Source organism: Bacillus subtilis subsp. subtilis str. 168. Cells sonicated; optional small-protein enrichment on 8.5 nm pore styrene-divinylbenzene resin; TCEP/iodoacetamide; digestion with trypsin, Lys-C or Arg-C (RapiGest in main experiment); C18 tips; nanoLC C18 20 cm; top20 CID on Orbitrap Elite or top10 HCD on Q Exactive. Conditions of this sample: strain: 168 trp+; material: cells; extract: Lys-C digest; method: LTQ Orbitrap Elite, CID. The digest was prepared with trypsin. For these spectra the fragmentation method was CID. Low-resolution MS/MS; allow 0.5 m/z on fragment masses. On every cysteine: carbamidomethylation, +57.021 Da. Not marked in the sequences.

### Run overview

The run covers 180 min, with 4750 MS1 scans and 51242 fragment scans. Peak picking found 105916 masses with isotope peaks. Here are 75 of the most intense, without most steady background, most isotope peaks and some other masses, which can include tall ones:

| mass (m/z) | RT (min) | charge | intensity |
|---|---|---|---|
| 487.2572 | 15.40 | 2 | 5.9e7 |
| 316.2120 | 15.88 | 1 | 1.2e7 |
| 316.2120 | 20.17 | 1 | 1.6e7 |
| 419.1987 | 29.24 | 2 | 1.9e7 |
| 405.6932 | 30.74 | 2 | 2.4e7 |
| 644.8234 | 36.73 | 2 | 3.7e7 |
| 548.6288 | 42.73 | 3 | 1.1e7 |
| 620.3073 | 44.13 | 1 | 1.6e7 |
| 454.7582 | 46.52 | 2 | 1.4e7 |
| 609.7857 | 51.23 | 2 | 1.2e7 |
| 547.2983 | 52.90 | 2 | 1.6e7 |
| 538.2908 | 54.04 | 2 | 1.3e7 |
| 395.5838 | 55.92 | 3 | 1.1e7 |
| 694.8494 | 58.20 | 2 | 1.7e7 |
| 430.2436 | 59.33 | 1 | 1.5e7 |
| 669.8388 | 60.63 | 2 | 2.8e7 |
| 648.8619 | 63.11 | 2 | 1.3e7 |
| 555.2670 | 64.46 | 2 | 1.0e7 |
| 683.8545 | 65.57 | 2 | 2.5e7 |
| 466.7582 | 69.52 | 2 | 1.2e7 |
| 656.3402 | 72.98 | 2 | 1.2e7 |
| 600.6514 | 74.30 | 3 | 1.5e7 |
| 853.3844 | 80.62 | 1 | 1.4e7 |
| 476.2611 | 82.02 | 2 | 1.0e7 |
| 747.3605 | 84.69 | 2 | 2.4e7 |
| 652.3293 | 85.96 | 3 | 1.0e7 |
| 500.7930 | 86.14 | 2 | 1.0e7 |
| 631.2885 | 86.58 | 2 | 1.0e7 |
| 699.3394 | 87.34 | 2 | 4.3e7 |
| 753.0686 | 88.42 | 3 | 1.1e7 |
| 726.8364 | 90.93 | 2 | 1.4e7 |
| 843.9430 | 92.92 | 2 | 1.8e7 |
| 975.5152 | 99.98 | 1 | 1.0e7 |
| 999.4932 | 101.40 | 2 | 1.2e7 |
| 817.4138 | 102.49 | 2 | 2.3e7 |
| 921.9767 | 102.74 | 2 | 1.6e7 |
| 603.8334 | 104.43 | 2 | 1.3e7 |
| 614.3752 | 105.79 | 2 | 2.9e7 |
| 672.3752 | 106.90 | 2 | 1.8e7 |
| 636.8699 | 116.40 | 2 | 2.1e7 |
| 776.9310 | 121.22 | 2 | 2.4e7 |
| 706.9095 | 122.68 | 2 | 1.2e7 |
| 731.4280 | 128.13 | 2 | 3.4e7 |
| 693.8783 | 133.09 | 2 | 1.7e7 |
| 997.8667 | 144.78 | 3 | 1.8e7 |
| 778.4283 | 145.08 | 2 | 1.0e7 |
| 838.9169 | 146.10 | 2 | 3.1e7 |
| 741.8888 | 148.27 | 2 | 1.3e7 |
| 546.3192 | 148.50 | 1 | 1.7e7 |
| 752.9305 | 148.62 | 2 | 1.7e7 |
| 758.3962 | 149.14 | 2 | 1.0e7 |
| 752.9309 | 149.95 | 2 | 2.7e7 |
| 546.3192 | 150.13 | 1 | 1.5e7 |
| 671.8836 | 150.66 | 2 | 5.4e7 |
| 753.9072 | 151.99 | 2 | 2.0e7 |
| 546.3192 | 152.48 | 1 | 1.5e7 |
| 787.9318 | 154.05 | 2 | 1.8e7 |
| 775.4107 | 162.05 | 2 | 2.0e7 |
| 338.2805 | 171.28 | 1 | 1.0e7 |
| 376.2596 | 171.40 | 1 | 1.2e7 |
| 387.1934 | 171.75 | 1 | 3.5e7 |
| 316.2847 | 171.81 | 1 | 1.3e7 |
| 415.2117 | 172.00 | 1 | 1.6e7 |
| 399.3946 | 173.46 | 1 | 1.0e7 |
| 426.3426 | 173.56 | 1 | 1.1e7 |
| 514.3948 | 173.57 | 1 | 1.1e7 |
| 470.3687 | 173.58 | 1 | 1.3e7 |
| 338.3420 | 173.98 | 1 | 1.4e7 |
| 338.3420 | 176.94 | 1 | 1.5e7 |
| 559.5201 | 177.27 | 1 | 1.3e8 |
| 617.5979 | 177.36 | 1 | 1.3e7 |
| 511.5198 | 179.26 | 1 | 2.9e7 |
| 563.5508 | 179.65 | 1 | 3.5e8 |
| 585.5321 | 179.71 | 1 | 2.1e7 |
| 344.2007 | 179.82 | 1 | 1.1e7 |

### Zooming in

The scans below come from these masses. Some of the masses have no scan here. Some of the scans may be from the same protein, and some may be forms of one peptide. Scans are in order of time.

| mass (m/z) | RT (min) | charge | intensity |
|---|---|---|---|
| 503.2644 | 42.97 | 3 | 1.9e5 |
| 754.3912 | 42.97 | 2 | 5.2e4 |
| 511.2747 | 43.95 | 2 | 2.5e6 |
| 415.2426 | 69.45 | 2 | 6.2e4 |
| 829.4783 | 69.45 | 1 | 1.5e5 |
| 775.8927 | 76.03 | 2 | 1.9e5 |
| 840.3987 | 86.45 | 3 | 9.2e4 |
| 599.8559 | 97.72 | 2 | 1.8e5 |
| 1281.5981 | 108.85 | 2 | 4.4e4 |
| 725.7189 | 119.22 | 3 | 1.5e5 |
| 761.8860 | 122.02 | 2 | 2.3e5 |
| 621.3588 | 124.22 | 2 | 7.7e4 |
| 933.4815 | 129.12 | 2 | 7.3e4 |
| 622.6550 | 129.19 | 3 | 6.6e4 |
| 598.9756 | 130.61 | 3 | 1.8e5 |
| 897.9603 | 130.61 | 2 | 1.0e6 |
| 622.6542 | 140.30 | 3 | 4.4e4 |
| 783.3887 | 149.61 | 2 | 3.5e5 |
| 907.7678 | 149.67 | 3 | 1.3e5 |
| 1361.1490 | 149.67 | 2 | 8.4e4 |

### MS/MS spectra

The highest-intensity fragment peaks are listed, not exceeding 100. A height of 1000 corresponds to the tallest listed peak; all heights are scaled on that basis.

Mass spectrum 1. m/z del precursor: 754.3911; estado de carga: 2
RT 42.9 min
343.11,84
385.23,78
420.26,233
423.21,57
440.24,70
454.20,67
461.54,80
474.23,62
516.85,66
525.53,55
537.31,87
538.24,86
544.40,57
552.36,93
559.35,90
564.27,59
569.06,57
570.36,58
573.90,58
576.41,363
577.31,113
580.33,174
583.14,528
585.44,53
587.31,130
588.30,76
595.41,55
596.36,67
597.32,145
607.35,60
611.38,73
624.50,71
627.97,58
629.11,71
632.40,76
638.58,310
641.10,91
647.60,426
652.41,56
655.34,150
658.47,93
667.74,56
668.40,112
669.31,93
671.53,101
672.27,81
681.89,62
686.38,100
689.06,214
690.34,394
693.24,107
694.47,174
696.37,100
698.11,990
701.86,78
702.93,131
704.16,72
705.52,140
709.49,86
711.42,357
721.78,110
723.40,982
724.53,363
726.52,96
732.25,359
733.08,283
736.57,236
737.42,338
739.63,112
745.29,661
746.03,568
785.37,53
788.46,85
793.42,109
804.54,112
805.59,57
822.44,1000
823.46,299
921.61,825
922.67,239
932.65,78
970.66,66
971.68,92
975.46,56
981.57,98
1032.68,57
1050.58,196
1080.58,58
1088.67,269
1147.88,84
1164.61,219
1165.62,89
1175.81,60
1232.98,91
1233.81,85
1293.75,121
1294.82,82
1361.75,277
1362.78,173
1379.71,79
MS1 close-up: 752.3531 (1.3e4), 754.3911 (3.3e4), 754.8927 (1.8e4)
Peptide candidates:
1. ITENEVVFRSGEK, 99%
Fragment matches: 822.44 [y(7)] | 698.11 [y(12)^2] | 723.40 [y(6)] | 921.61 [y(8)] | 745.29 [prec-H2O^2] | 583.14 [y(10)^2] | 647.60 [y(11)^2] | 576.41 [y(5)] | 724.53 [y(6) isotope] | 823.46 [y(7) isotope] | 1361.75 [b(12)] | 1088.67 [b(9)] | 922.67 [y(8) isotope] | 420.26 [y(4)] | 1164.61 [y(10)] | 1050.58 [y(9)] | 1362.78 [b(12) isotope] | 587.31 [b(5)] | 1293.75 [y(11)] | 577.31 [y(5) isotope] | 668.40 [b(6)-H2O] | 686.38 [b(6)] | 559.35 [a(5) or y(5)-NH3] | 1165.62 [y(10) isotope] | 1294.82 [y(11) isotope] | 932.65 [b(8)] | 440.24 [b(4)-H2O] | 570.36 [b(5)-NH3] | 1032.68 [y(9)-H2O] | 785.37 [b(7)]

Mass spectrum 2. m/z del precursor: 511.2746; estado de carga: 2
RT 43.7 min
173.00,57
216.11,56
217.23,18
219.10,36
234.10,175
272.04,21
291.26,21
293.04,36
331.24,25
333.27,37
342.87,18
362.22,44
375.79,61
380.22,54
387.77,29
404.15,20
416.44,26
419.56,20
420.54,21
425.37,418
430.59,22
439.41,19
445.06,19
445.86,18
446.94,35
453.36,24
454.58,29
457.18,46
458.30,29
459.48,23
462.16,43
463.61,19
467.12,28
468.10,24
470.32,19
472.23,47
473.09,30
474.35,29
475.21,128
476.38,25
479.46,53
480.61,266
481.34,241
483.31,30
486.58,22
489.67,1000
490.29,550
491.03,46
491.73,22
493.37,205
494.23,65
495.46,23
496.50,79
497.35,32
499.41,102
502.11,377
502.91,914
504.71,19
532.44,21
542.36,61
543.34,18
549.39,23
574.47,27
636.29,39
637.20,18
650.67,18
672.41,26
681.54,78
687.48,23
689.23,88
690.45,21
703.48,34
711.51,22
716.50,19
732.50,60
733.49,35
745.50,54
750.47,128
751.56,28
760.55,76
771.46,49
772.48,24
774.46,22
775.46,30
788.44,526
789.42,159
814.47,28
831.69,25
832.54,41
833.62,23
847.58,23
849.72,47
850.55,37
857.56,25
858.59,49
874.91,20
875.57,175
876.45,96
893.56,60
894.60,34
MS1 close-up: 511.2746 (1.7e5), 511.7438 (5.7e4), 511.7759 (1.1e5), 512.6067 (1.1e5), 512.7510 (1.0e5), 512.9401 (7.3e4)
Peptide candidates:
1. [+43.0058]-EVNRFVSK, 90%
Fragment matches: 788.44 [b(6)] | 425.37 [y(7)^2] | 502.11 [prec-H2O^2] | 480.61 [y(4)] | 875.57 [b(7)] | 234.10 [y(2)] | 789.42 [b(6) isotope] | 750.47 [y(6)] | 876.45 [b(7) isotope] | 689.23 [b(5)] | 542.36 [b(4)] | 732.50 [y(6)-H2O] | 173.00 [b(1)] | 771.46 [b(6)-NH3] | 333.27 [y(3)] | 751.56 [y(6) isotope] | 672.41 [b(5)-NH3] | 857.56 [b(7)-H2O] | 772.48 [b(6)-NH3 isotope] | 543.34 [b(4) isotope]

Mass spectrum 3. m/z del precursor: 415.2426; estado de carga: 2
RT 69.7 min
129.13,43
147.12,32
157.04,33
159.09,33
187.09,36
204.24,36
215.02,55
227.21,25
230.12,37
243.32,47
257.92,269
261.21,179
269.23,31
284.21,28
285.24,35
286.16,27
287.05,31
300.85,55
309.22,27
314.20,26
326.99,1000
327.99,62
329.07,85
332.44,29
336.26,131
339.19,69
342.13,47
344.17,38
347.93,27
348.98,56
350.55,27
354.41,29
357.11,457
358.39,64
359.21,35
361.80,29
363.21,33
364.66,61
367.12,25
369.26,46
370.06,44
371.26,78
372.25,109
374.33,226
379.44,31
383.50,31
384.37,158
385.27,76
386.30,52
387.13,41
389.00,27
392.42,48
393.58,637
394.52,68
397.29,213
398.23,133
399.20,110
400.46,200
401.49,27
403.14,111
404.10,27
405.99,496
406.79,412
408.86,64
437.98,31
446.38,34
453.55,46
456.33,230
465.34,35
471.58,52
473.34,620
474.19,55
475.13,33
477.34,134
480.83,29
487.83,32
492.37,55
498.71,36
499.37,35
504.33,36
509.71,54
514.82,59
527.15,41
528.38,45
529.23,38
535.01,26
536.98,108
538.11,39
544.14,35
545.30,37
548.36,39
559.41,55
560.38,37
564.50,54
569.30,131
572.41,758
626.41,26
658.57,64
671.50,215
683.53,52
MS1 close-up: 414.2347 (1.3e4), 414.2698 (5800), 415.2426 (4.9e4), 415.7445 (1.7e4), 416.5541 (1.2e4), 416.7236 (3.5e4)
Peptide candidates:
1. [+43.0058]-DVVVIGGK, 85%
Fragment matches: 572.41 [y(6)] | 473.34 [y(5)] | 405.99 [prec-H2O^2] | 357.11 [b(3)] | 257.92 [b(2)] | 456.33 [b(4)] | 374.33 [y(4)] | 671.50 [y(7)] | 261.21 [y(3)] | 569.30 [b(5)] | 336.26 [y(7)^2] | 329.07 [a(3)] | 339.19 [b(3)-H2O] | 474.19 [y(5) isotope] | 230.12 [a(2)] | 204.24 [y(2)] | 159.09 [b(1)] | 147.12 [y(1)] | 626.41 [b(6)]

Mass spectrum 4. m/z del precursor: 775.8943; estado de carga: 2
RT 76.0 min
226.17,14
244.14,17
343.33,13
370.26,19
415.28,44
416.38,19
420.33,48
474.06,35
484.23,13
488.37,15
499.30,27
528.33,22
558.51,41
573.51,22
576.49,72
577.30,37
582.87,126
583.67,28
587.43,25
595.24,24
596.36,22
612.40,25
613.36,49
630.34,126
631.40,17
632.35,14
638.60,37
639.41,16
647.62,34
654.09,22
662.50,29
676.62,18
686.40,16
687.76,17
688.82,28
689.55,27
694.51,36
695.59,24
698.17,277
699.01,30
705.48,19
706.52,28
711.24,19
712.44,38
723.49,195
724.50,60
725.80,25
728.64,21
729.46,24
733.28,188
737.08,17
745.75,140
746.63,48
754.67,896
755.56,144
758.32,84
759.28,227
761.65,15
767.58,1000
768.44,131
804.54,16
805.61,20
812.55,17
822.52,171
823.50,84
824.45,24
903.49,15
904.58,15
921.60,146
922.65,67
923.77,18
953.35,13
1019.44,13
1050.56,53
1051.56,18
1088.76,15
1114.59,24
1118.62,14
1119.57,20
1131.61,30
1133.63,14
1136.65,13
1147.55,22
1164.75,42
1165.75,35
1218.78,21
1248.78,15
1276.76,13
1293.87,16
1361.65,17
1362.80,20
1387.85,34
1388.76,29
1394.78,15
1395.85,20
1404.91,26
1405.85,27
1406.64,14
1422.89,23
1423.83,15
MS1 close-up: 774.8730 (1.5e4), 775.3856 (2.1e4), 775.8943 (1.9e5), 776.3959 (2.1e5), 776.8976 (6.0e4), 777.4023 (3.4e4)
Compared with scan 1, the neutral mass is about 43.01 Da heavier. Shared peaks include scan 1's y(5), y(6), y(7), y(8), y(9), y(10), y(10)^2 and y(12)^2. Shifted by that mass: scan 1's b(5) to 630.34, b(6) to 729.46, b(9) to 1131.61, b(12) to 1404.91.
Peptide candidates:
1. [+43.0058]-ITENEVVFRSGEK, 85%
Fragment matches: 698.17 [y(12)^2] | 723.49 [y(6)] | 822.52 [y(7)] | 921.60 [y(8)] | 582.87 [y(10)^2] | 630.34 [b(5)] | 823.50 [y(7) isotope] | 576.49 [y(5)] | 922.65 [y(8) isotope] | 724.50 [y(6) isotope] | 1050.56 [y(9)] | 613.36 [b(5)-NH3] | 420.33 [y(4)] | 1164.75 [y(10)] | 712.44 [b(6)-NH3] | 577.30 [y(5) isotope] | 1165.75 [y(10) isotope] | 1387.85 [b(12)-NH3] | 1131.61 [b(9)] | 1388.76 [b(12)-NH3 isotope] | 706.52 [y(6)-NH3] | 1405.85 [b(12) isotope] | 1404.91 [b(12)] | 612.40 [b(5)-H2O] | 729.46 [b(6)] | 1114.59 [b(9)-NH3] | 1218.78 [b(10)] | 1051.56 [y(9) isotope] | 631.40 [b(5) isotope]

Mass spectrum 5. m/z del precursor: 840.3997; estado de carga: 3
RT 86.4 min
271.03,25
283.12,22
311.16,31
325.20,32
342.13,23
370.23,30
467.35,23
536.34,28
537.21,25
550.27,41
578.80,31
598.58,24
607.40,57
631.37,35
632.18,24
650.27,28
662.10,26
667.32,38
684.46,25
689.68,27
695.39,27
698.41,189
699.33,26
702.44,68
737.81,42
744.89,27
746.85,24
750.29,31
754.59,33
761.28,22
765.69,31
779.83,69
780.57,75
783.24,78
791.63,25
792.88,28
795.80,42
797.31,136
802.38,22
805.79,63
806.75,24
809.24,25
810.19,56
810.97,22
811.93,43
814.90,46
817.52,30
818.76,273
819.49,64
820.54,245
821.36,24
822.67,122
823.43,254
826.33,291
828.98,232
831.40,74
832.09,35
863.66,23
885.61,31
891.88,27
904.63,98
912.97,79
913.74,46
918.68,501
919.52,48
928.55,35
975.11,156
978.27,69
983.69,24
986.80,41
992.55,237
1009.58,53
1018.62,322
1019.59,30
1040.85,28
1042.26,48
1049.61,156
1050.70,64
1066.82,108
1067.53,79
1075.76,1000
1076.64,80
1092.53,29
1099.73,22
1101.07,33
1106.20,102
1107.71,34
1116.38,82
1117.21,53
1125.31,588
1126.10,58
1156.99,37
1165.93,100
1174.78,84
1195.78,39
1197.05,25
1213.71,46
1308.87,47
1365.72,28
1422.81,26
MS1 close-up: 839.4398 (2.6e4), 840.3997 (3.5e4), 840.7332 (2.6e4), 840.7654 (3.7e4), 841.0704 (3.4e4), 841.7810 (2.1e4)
Peptide candidates:
1. GNVVNSIYNYPTHQTFFSSSEK, 99%
Fragment matches: 1075.76 [y(18)^2] | 1125.31 [y(19)^2] | 918.68 [b(16)^2 or y(15)^2] | 1018.62 [y(17)^2] | 698.41 [y(12)^2] | 975.11 [y(16)^2] | 1066.82 [y(18)-H2O^2 or y(18)-NH3^2] | 1165.93 [y(20)-H2O^2 or y(20)-NH3^2] | 1174.78 [y(20)^2] | 1116.38 [y(19)-H2O^2 or y(19)-NH3^2] | 831.40 [y(7)] | 779.83 [y(13)^2] | 370.23 [b(4)] | 271.03 [b(3)]

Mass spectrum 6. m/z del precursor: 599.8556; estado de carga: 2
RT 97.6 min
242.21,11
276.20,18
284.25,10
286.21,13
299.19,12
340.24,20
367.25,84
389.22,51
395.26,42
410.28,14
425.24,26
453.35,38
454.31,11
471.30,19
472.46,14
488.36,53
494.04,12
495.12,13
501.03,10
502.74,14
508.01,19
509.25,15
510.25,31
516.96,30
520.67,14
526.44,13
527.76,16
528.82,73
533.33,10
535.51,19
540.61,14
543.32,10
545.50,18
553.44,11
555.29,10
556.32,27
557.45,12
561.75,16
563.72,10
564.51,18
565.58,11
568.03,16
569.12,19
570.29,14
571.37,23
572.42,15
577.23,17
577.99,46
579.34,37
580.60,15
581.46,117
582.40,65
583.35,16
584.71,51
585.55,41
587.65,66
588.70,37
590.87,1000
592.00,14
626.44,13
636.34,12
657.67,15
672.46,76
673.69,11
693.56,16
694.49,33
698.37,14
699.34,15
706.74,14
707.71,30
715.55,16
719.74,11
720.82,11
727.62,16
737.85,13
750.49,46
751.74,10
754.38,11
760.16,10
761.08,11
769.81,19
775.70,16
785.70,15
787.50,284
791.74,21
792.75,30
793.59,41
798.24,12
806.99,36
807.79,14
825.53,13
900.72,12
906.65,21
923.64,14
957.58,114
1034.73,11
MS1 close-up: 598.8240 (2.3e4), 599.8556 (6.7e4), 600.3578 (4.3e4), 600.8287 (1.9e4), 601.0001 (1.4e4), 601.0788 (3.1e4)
Peptide candidates:
1. QIGIDALVIEK, 99%
Fragment matches: 590.87 [prec-H2O^2] | 787.50 [y(7)] | 581.46 [b(6)-NH3] | 957.58 [y(9)] | 672.46 [y(6)] | 488.36 [y(4)] | 389.22 [y(3)] | 395.26 [b(4)-NH3] | 793.59 [b(8)-NH3] | 694.49 [b(7)-NH3] | 510.25 [b(5)-NH3] | 906.65 [b(9)-NH3]

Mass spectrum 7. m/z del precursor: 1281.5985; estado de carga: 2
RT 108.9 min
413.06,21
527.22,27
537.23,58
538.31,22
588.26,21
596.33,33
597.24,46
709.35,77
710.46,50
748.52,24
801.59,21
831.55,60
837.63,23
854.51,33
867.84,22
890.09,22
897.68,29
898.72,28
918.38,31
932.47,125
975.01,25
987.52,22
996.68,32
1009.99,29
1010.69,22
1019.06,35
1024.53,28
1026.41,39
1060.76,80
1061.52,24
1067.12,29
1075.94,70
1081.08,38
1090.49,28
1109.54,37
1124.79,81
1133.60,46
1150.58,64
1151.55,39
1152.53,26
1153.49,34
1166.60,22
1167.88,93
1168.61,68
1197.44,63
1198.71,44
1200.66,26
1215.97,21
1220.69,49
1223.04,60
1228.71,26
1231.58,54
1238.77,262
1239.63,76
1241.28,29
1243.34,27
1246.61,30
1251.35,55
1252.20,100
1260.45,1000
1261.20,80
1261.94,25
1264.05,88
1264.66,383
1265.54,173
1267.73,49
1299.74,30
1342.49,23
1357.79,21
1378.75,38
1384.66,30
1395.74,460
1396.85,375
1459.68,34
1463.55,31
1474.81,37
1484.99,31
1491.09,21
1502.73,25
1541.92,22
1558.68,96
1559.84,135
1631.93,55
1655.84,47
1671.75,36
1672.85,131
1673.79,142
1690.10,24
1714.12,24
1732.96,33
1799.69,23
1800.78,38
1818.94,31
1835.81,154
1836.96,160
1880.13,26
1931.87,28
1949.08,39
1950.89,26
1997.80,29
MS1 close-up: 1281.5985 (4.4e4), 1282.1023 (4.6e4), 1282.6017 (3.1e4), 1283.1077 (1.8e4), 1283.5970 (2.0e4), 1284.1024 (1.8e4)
Peptide candidates:
1. [+43.0058]-GNVVNSIYNYPTHQTFFSSSEK, 70%
Fragment matches: 1395.74 [y(12)] | 1264.66 [b(11)] | 1396.85 [y(12) isotope] | 1265.54 [b(11) isotope] | 1836.96 [y(15) isotope] | 1835.81 [y(15)] | 1673.79 [y(14) isotope] | 1672.85 [y(14)] | 932.47 [y(8)] | 1558.68 [y(13)] | 1167.88 [b(10)] | 709.35 [b(7)-H2O] | 1150.58 [b(10)-NH3] | 831.55 [y(7)] | 537.23 [y(5)] | 1655.84 [y(14)-NH3] | 597.24 [b(6)-NH3] | 1151.55 [b(10)-NH3 isotope] | 1949.08 [y(16)] | 1378.75 [y(12)-NH3] | 1474.81 [a(13)] | 596.33 [b(6)-H2O] | 1818.94 [y(15)-NH3] | 1246.61 [b(11)-H2O] | 1931.87 [y(16)-NH3] | 527.22 [b(5)] | 1502.73 [b(13)] | 538.31 [y(5) isotope] | 987.52 [b(9)-NH3]

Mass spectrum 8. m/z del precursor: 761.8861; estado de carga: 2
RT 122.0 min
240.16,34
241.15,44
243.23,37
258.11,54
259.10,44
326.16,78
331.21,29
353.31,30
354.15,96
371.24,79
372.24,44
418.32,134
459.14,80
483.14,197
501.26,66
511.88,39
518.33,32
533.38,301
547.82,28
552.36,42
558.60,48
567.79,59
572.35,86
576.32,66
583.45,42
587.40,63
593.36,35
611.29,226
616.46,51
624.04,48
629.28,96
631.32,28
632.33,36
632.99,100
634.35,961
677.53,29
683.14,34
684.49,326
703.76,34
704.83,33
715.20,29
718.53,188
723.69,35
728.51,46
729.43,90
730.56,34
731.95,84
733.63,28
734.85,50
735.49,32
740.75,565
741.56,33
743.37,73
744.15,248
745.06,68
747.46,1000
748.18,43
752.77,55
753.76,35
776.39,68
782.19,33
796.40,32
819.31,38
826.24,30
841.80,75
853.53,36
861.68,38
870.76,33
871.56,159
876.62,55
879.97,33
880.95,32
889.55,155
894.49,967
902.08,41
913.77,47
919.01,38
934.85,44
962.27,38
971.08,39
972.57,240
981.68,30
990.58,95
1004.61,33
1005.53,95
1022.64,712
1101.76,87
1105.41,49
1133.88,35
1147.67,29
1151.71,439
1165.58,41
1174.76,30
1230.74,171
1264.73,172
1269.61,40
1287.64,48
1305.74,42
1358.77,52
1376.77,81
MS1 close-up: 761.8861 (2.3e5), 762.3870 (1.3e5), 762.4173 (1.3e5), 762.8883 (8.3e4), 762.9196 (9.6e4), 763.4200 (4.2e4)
Peptide candidates:
1. EEIEQFLTDSLAK, 99%
Fragment matches: 747.46 [y(7)] | 894.49 [y(8)] | 634.35 [y(6)] | 1022.64 [y(9)] | 1151.71 [y(10)] | 533.38 [y(5)] | 972.57 [b(8)-H2O] | 611.29 [b(5)-H2O] | 483.14 [b(4)-H2O] | 1264.73 [y(11)] | 871.56 [b(7)-H2O] | 889.55 [b(7)] | 418.32 [y(4)] | 632.99 [y(11)^2] | 629.28 [b(5)] | 354.15 [b(3)-H2O] | 990.58 [b(8)] | 1005.53 [y(9)-NH3] | 729.43 [y(7)-H2O] | 1376.77 [b(12) or y(12)-NH3] | 776.39 [b(6)] | 501.26 [b(4)] | 876.62 [y(8)-H2O] | 1358.77 [b(12)-H2O] | 616.46 [y(6)-H2O] | 1287.64 [b(11)-H2O] | 241.15 [b(2)-H2O] | 372.24 [b(3)] | 1305.74 [b(11)] | 511.88 [y(9)^2] | 730.56 [y(7)-H2O isotope] | 1004.61 [y(9)-H2O] | 331.21 [y(3)]

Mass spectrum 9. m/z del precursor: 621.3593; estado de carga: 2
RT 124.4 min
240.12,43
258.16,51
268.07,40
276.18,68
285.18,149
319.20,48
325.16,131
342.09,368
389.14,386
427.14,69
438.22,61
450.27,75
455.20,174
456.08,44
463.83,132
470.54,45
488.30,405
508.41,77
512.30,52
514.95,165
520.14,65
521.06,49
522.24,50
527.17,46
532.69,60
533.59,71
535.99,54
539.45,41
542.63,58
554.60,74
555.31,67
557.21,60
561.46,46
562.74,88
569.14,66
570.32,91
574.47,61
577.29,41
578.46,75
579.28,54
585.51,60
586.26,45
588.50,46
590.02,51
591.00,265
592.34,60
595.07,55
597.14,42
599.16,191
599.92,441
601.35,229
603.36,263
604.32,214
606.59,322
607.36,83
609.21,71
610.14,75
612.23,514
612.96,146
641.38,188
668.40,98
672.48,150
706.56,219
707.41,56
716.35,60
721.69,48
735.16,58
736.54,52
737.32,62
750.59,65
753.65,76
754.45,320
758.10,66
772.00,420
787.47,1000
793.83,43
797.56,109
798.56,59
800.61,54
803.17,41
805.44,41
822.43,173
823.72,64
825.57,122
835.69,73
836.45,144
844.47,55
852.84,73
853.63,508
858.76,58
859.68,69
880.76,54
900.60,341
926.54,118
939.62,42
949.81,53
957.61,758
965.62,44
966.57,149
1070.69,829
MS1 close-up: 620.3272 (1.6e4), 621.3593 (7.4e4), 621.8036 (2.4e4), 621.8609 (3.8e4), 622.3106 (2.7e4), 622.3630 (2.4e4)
Compared with scan 6, this peptide measures about 43.01 Da heavier. Shared peaks include that scan's y(3), y(4), y(6), y(7) and y(9).
Peptide candidates:
1. [+43.0058]-QIGIDALVIEK, 90%
Fragment matches: 787.47 [y(7)] | 1070.69 [y(10)] | 957.61 [y(9)] | 612.23 [prec-H2O^2] | 853.63 [b(8)] | 488.30 [y(4)] | 389.14 [y(3)] | 342.09 [b(3)] | 900.60 [y(8)] | 754.45 [b(7)] | 601.35 [y(5)] | 641.38 [b(6)] | 455.20 [b(4)] | 672.48 [y(6)] | 285.18 [b(2)] | 966.57 [b(9)] | 836.45 [b(8)-NH3] | 325.16 [b(3)-NH3] | 570.32 [b(5)] | 276.18 [y(2)] | 438.22 [b(4)-NH3] | 258.16 [y(2)-H2O] | 456.08 [b(4) isotope] | 939.62 [y(9)-H2O] | 268.07 [b(2)-NH3]

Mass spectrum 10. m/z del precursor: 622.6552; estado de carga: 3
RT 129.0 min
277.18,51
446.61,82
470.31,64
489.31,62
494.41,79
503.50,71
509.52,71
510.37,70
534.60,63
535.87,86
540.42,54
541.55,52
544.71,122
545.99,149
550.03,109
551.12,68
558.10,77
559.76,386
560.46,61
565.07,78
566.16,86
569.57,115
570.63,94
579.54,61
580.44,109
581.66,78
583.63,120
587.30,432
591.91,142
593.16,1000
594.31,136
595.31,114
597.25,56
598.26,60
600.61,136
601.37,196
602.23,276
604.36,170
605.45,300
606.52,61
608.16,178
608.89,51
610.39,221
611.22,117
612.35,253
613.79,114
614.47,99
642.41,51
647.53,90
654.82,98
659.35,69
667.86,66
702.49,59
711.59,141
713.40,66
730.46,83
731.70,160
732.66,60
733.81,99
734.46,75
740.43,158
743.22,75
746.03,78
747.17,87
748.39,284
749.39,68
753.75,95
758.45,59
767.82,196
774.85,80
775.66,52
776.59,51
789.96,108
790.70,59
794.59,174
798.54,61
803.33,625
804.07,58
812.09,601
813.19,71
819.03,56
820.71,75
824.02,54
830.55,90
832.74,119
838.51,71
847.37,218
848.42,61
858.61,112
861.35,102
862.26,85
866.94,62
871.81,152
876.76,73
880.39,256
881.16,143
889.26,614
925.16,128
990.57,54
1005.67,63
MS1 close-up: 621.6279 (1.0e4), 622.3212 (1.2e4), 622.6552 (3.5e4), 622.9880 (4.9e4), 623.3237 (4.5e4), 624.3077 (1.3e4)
Peptide candidates:
1. TKEEIEQFLTDSLAK[+43.0058]A, 90%
Fragment matches: 593.16 [b(15)^3] | 803.33 [b(14)^2] | 889.26 [b(15)^2] | 559.76 [b(9)^2] | 748.39 [y(7)] | 610.39 [b(10)^2] | 601.37 [b(5)] | 767.82 [b(13)^2] | 711.59 [b(12)^2] | 858.61 [b(7)] | 861.35 [y(8)] | 647.53 [y(6)] | 730.46 [b(6)] | 749.39 [y(7) isotope] | 667.86 [b(11)^2] | 819.03 [y(14)^2]

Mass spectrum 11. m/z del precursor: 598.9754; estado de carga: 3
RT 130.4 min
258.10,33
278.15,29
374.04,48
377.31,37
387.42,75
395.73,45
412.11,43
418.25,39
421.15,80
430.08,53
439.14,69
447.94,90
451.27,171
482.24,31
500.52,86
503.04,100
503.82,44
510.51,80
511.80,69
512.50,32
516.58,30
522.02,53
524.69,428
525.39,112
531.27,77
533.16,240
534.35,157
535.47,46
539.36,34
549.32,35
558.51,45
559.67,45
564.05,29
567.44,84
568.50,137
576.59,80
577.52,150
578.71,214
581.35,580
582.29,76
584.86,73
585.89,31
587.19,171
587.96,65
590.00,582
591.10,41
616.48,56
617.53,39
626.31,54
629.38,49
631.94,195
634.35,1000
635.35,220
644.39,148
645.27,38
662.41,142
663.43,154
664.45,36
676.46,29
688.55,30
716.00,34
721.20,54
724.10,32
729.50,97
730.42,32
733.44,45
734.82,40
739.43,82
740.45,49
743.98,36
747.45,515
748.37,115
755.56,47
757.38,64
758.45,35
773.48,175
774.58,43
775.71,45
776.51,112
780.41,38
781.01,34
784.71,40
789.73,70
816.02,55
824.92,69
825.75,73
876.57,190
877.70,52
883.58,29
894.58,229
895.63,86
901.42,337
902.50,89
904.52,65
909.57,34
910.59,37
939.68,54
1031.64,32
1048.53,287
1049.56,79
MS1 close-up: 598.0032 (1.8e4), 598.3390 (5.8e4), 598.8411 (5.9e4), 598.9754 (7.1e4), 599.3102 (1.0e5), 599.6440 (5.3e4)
Relative to scan 8, this peptide measures about 272.15 Da heavier. Shared peaks include that scan's y(4), y(6), y(7), y(8) and y(9)^2. Moved by the same mass: that scan's b(3) to 644.39 (b(5) here), b(4) to 773.48 (b(6) here), b(5) to 901.42 (b(7) here), b(6) to 1048.53 (b(8) here).
Peptide candidates:
1. [+43.0058]-TKEEIEQFLTDSLAK, 75%
Fragment matches: 634.35 [y(6)] | 581.35 [b(9)^2] | 747.45 [y(7)] | 524.69 [b(8)^2] | 901.42 [b(7)] | 1048.53 [b(8)] | 894.58 [y(8)] | 635.35 [y(6) isotope] | 631.94 [b(10)^2] | 773.48 [b(6)] | 451.27 [b(7)^2] | 644.39 [b(5)] | 748.37 [y(7) isotope] | 503.04 [y(9)-H2O^2] | 447.94 [y(8)^2] | 902.50 [b(7) isotope] | 895.63 [y(8) isotope] | 567.44 [y(10)-H2O^2] | 1049.56 [b(8) isotope] | 531.27 [b(4)] | 511.80 [y(9)^2] | 626.31 [b(5)-H2O] | 774.58 [b(6) isotope] | 418.25 [y(4)] | 645.27 [b(5) isotope]

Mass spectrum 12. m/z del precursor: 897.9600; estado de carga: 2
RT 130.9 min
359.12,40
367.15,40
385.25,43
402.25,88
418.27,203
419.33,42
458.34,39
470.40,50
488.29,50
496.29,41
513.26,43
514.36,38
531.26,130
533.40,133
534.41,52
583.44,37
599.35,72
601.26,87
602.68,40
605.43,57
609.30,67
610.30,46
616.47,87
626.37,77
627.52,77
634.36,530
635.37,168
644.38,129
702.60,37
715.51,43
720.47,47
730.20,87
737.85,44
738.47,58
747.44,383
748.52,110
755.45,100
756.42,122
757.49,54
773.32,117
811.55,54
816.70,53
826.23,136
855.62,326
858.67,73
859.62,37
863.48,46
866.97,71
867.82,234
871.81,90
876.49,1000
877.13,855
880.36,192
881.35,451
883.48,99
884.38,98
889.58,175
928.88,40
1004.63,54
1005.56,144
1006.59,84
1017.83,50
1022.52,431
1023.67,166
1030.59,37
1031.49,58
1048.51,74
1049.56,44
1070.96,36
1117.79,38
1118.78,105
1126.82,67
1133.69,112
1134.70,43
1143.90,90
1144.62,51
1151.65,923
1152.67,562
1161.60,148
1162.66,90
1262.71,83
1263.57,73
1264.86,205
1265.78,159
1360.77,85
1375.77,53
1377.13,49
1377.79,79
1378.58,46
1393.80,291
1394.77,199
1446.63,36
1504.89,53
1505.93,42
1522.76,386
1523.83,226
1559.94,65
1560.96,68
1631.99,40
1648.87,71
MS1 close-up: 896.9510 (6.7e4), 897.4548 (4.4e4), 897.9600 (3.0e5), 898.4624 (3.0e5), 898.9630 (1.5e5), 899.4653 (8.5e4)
Against scan 8, this peptide measures about 272.15 Da heavier. Recurring here: scan 8's y(4), y(5), y(6), y(7), y(9), y(10) and y(11). Moved by the same mass: scan 8's b(3) to 644.38 (b(5) here), b(4) to 773.32 (b(6) here), b(6) to 1048.51 (b(8) here), b(7) to 1161.60 (b(9) here), b(8) to 1262.71 (b(10) here).
Peptide candidates:
1. TK[+43.0058]EEIEQFLTDSLAK, 60%
2. [+43.0058]-TKEEIEQFLTDSLAK, 30%
Localization is not certain.
Fragment matches, assuming the first: 1151.65 [y(10)] | 1152.67 [y(10) isotope] | 634.36 [y(6)] | 1022.52 [y(9)] | 1522.76 [y(13)] | 747.44 [y(7)] | 1393.80 [y(12)] | 1523.83 [y(13) isotope] | 1264.86 [y(11)] | 418.27 [y(4)] | 1394.77 [y(12) isotope] | 635.37 [y(6) isotope] | 1023.67 [y(9) isotope] | 1265.78 [y(11) isotope] | 1161.60 [b(9)] | 1005.56 [y(9)-NH3] | 533.40 [y(5)] | 531.26 [b(4)] | 644.38 [b(5)] | 756.42 [b(6)-NH3] | 773.32 [b(6)] | 1133.69 [y(10)-H2O or a(9)] | 748.52 [y(7) isotope] | 755.45 [b(6)-H2O] | 883.48 [b(7)-H2O] | 1162.66 [b(9) isotope] | 402.25 [b(3)] | 1006.59 [y(9)-NH3 isotope] | 1262.71 [b(10)] | 1377.79 [b(11)] | 626.37 [b(5)-H2O] | 1048.51 [b(8)] | 1263.57 [b(10) isotope] | 1648.87 [b(14)] | 1031.49 [b(8)-NH3] | 757.49 [b(6)-NH3 isotope] | 1004.63 [y(9)-H2O] | 1375.77 [y(12)-H2O] | 534.41 [y(5) isotope] | 1144.62 [b(9)-NH3] | 1049.56 [b(8) isotope] | 385.25 [b(3)-NH3] | 513.26 [b(4)-H2O] | 419.33 [y(4) isotope] | 1030.59 [b(8)-H2O] | 1446.63 [b(12)-H2O]

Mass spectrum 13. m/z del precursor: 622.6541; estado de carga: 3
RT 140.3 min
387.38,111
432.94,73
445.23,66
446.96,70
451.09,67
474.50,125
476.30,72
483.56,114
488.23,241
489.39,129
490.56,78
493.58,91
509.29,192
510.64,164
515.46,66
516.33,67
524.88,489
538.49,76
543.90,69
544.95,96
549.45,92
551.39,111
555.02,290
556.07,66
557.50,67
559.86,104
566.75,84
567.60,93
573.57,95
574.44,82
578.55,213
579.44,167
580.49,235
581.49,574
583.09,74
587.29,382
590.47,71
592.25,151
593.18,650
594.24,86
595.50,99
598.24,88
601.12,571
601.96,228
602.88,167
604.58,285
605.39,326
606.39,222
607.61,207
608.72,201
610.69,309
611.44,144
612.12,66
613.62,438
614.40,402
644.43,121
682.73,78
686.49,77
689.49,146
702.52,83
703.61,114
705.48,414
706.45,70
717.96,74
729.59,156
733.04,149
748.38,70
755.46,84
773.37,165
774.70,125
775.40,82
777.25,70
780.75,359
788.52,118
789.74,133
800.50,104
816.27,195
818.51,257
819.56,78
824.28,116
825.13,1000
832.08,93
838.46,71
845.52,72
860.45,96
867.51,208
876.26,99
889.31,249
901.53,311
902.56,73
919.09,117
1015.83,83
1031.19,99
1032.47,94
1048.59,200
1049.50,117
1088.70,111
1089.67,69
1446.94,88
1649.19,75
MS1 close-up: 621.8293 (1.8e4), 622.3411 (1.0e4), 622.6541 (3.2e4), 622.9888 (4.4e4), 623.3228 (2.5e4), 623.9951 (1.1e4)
Peptide candidates:
1. [+43.0058]-TKEEIEQFLTDSLAKA, 35%
Fragment matches: 825.13 [b(14)^2] | 593.18 [b(15)^3] | 581.49 [b(9)^2] | 524.88 [b(8)^2] | 705.48 [y(7)] | 780.75 [b(13)-H2O^2] | 901.53 [b(7)] | 604.58 [y(6)] | 818.51 [y(8)] | 889.31 [b(15)^2] | 1048.59 [b(8)] | 773.37 [b(6)] | 733.04 [b(12)^2 or y(13)^2] | 689.49 [b(11)^2] | 789.74 [b(13)^2] | 644.43 [b(5)] | 1049.50 [b(8) isotope] | 483.56 [y(9)^2] | 387.38 [b(6)^2] | 755.46 [b(6)-H2O] | 819.56 [y(8) isotope] | 538.49 [y(10)-H2O^2] | 902.56 [b(7) isotope] | 706.45 [y(7) isotope] | 612.12 [y(11)^2]

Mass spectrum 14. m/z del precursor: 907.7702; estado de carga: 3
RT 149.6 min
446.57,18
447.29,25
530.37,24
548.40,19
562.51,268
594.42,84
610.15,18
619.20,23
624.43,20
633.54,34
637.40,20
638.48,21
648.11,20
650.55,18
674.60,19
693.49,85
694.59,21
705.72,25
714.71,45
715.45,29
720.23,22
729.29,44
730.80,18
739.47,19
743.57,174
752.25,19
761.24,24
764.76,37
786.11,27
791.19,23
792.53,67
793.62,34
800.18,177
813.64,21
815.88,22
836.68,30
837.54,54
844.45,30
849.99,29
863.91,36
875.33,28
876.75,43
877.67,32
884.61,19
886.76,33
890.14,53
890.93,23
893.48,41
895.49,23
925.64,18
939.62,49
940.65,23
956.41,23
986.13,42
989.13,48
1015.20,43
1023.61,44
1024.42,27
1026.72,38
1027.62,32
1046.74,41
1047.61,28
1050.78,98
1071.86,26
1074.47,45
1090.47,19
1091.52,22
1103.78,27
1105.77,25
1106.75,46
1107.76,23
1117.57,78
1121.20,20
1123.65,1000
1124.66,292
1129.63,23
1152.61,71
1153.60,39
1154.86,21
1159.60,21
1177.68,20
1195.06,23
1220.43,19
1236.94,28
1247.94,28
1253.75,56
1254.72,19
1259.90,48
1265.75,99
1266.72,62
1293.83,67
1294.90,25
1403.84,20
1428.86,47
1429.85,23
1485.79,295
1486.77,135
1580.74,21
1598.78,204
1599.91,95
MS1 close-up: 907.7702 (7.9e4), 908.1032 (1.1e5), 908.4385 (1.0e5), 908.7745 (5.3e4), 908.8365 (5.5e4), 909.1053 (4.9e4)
Peptide candidates:
1. FIDTCAEWEIYGIPSFVVFNEGK, 99%
Fragment matches: 1123.65 [y(10)] | 1485.79 [b(12)] | 1124.66 [y(10) isotope] | 562.51 [y(10)^2] | 1598.78 [b(13)] | 800.18 [b(13)^2] | 743.57 [b(12)^2] | 1486.77 [b(12) isotope] | 1265.75 [b(10)] | 1599.91 [b(13) isotope] | 693.49 [y(6)] | 594.42 [y(5)] | 1152.61 [b(9)] | 1293.83 [y(12)] | 792.53 [y(7)] | 1266.72 [b(10) isotope] | 837.54 [b(7)] | 939.62 [y(8)] | 1428.86 [b(11)] | 1023.61 [b(8)] | 1153.60 [b(9) isotope] | 1026.72 [y(9)] | 793.62 [y(7) isotope] | 1236.94 [y(11)] | 1024.42 [b(8) isotope] | 1294.90 [y(12) isotope] | 447.29 [y(4)] | 940.65 [y(8) isotope] | 1429.85 [b(11) isotope] | 694.59 [y(6) isotope] | 637.40 [b(5)]

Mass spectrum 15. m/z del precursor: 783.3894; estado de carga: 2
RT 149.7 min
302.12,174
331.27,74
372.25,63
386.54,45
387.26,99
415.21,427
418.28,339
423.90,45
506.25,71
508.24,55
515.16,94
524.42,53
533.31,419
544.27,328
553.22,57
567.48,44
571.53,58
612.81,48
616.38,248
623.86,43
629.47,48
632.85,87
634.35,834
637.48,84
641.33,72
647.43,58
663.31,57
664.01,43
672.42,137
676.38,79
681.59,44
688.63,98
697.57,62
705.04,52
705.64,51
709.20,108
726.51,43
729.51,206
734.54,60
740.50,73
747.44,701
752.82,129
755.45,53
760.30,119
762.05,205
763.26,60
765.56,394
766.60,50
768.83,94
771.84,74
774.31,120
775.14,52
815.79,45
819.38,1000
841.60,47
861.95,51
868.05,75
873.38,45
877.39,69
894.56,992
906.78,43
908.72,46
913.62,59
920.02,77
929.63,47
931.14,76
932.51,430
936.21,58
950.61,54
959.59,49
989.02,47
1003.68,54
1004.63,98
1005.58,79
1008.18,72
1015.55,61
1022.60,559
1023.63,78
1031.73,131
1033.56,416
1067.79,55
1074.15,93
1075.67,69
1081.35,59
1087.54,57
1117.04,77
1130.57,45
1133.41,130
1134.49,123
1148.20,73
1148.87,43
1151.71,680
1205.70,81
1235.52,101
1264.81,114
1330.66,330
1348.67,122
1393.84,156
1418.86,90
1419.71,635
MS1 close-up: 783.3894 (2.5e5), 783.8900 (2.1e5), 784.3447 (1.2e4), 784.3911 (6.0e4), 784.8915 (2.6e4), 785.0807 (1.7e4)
Against scan 8, this peptide measures about 43.01 Da heavier. The peaks in common include scan 8's y(5), y(6), y(7), y(8), y(9), y(10), y(11) and y(11)^2. Shifted by that mass: scan 8's b(3) to 415.21, b(4) to 544.27, b(5) to 672.42, b(6) to 819.38, b(7) to 932.51.
Peptide candidates:
1. [+43.0058]-EEIEQFLTDSLAK, 90%
Fragment matches: 819.38 [b(6)] | 894.56 [y(8)] | 634.35 [y(6)] | 747.44 [y(7)] | 1151.71 [y(10)] | 1419.71 [b(12)] | 1022.60 [y(9)] | 932.51 [b(7)] | 415.21 [b(3)] | 533.31 [y(5)] | 1033.56 [b(8)] | 418.28 [y(4)] | 1330.66 [b(11)-H2O] | 544.27 [b(4)] | 616.38 [y(6)-H2O] | 729.51 [y(7)-H2O] | 302.12 [b(2)] | 1393.84 [y(12)] | 672.42 [b(5)] | 1348.67 [b(11)] | 774.31 [prec-H2O^2] | 1264.81 [y(11)] | 1235.52 [b(10)] | 387.26 [a(3)] | 688.63 [y(12)-H2O^2] | 1004.63 [y(9)-H2O] | 632.85 [y(11)^2] | 1023.63 [y(9) isotope] | 331.27 [y(3)] | 1015.55 [b(8)-H2O] | 1130.57 [b(9)-H2O]

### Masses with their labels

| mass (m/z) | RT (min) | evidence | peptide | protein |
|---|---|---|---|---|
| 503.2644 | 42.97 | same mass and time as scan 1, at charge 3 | ITENEVVFRSGEK | bdr |
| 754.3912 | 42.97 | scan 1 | ITENEVVFRSGEK | bdr |
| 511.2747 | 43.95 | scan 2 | [+43.0058]-EVNRFVSK | ytpP |
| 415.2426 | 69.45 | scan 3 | [+43.0058]-DVVVIGGK | bdr |
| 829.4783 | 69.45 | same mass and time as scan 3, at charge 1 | [+43.0058]-DVVVIGGK | bdr |
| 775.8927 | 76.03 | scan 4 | [+43.0058]-ITENEVVFRSGEK | bdr |
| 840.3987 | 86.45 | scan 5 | GNVVNSIYNYPTHQTFFSSSEK | bdr |
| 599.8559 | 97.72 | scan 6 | QIGIDALVIEK | bdr |
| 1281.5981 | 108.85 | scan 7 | [+43.0058]-GNVVNSIYNYPTHQTFFSSSEK (uncertain) | bdr, if the peptide is right |
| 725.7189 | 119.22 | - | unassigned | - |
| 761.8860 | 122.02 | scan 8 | EEIEQFLTDSLAK | ytpP |
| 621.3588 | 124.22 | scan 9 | [+43.0058]-QIGIDALVIEK | bdr |
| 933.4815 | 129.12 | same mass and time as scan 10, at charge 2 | TKEEIEQFLTDSLAK[+43.0058]A | ytpP |
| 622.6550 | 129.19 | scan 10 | TKEEIEQFLTDSLAK[+43.0058]A | ytpP |
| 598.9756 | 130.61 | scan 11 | [+43.0058]-TKEEIEQFLTDSLAK (uncertain) | ytpP, if the peptide is right |
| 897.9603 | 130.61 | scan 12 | TK[+43.0058]EEIEQFLTDSLAK (site uncertain) | ytpP |
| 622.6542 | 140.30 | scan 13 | [+43.0058]-TKEEIEQFLTDSLAKA (only a guess) | ytpP, if the peptide is right |
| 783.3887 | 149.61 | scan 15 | [+43.0058]-EEIEQFLTDSLAK | ytpP |
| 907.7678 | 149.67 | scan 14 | FIDTCAEWEIYGIPSFVVFNEGK | ytpP |
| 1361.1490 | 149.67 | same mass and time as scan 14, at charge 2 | FIDTCAEWEIYGIPSFVVFNEGK | ytpP |

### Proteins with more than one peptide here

- Scans 1, 3, 4, 5, 6 and 9: 4 peptides of Bacilliredoxin reductase Bdr (bdr, P50736). These scans cover residues 24-56, 159-166 and 224-236 of its 324 residues. Scan 7 may belong here too.
- Scans 2, 8, 10, 12, 14 and 15: 5 peptides of Thioredoxin-like protein YtpP (ytpP, O34357). These scans cover residues 58-88 and 92-107 of its 107 residues. Scans 11 and 13 may belong here too.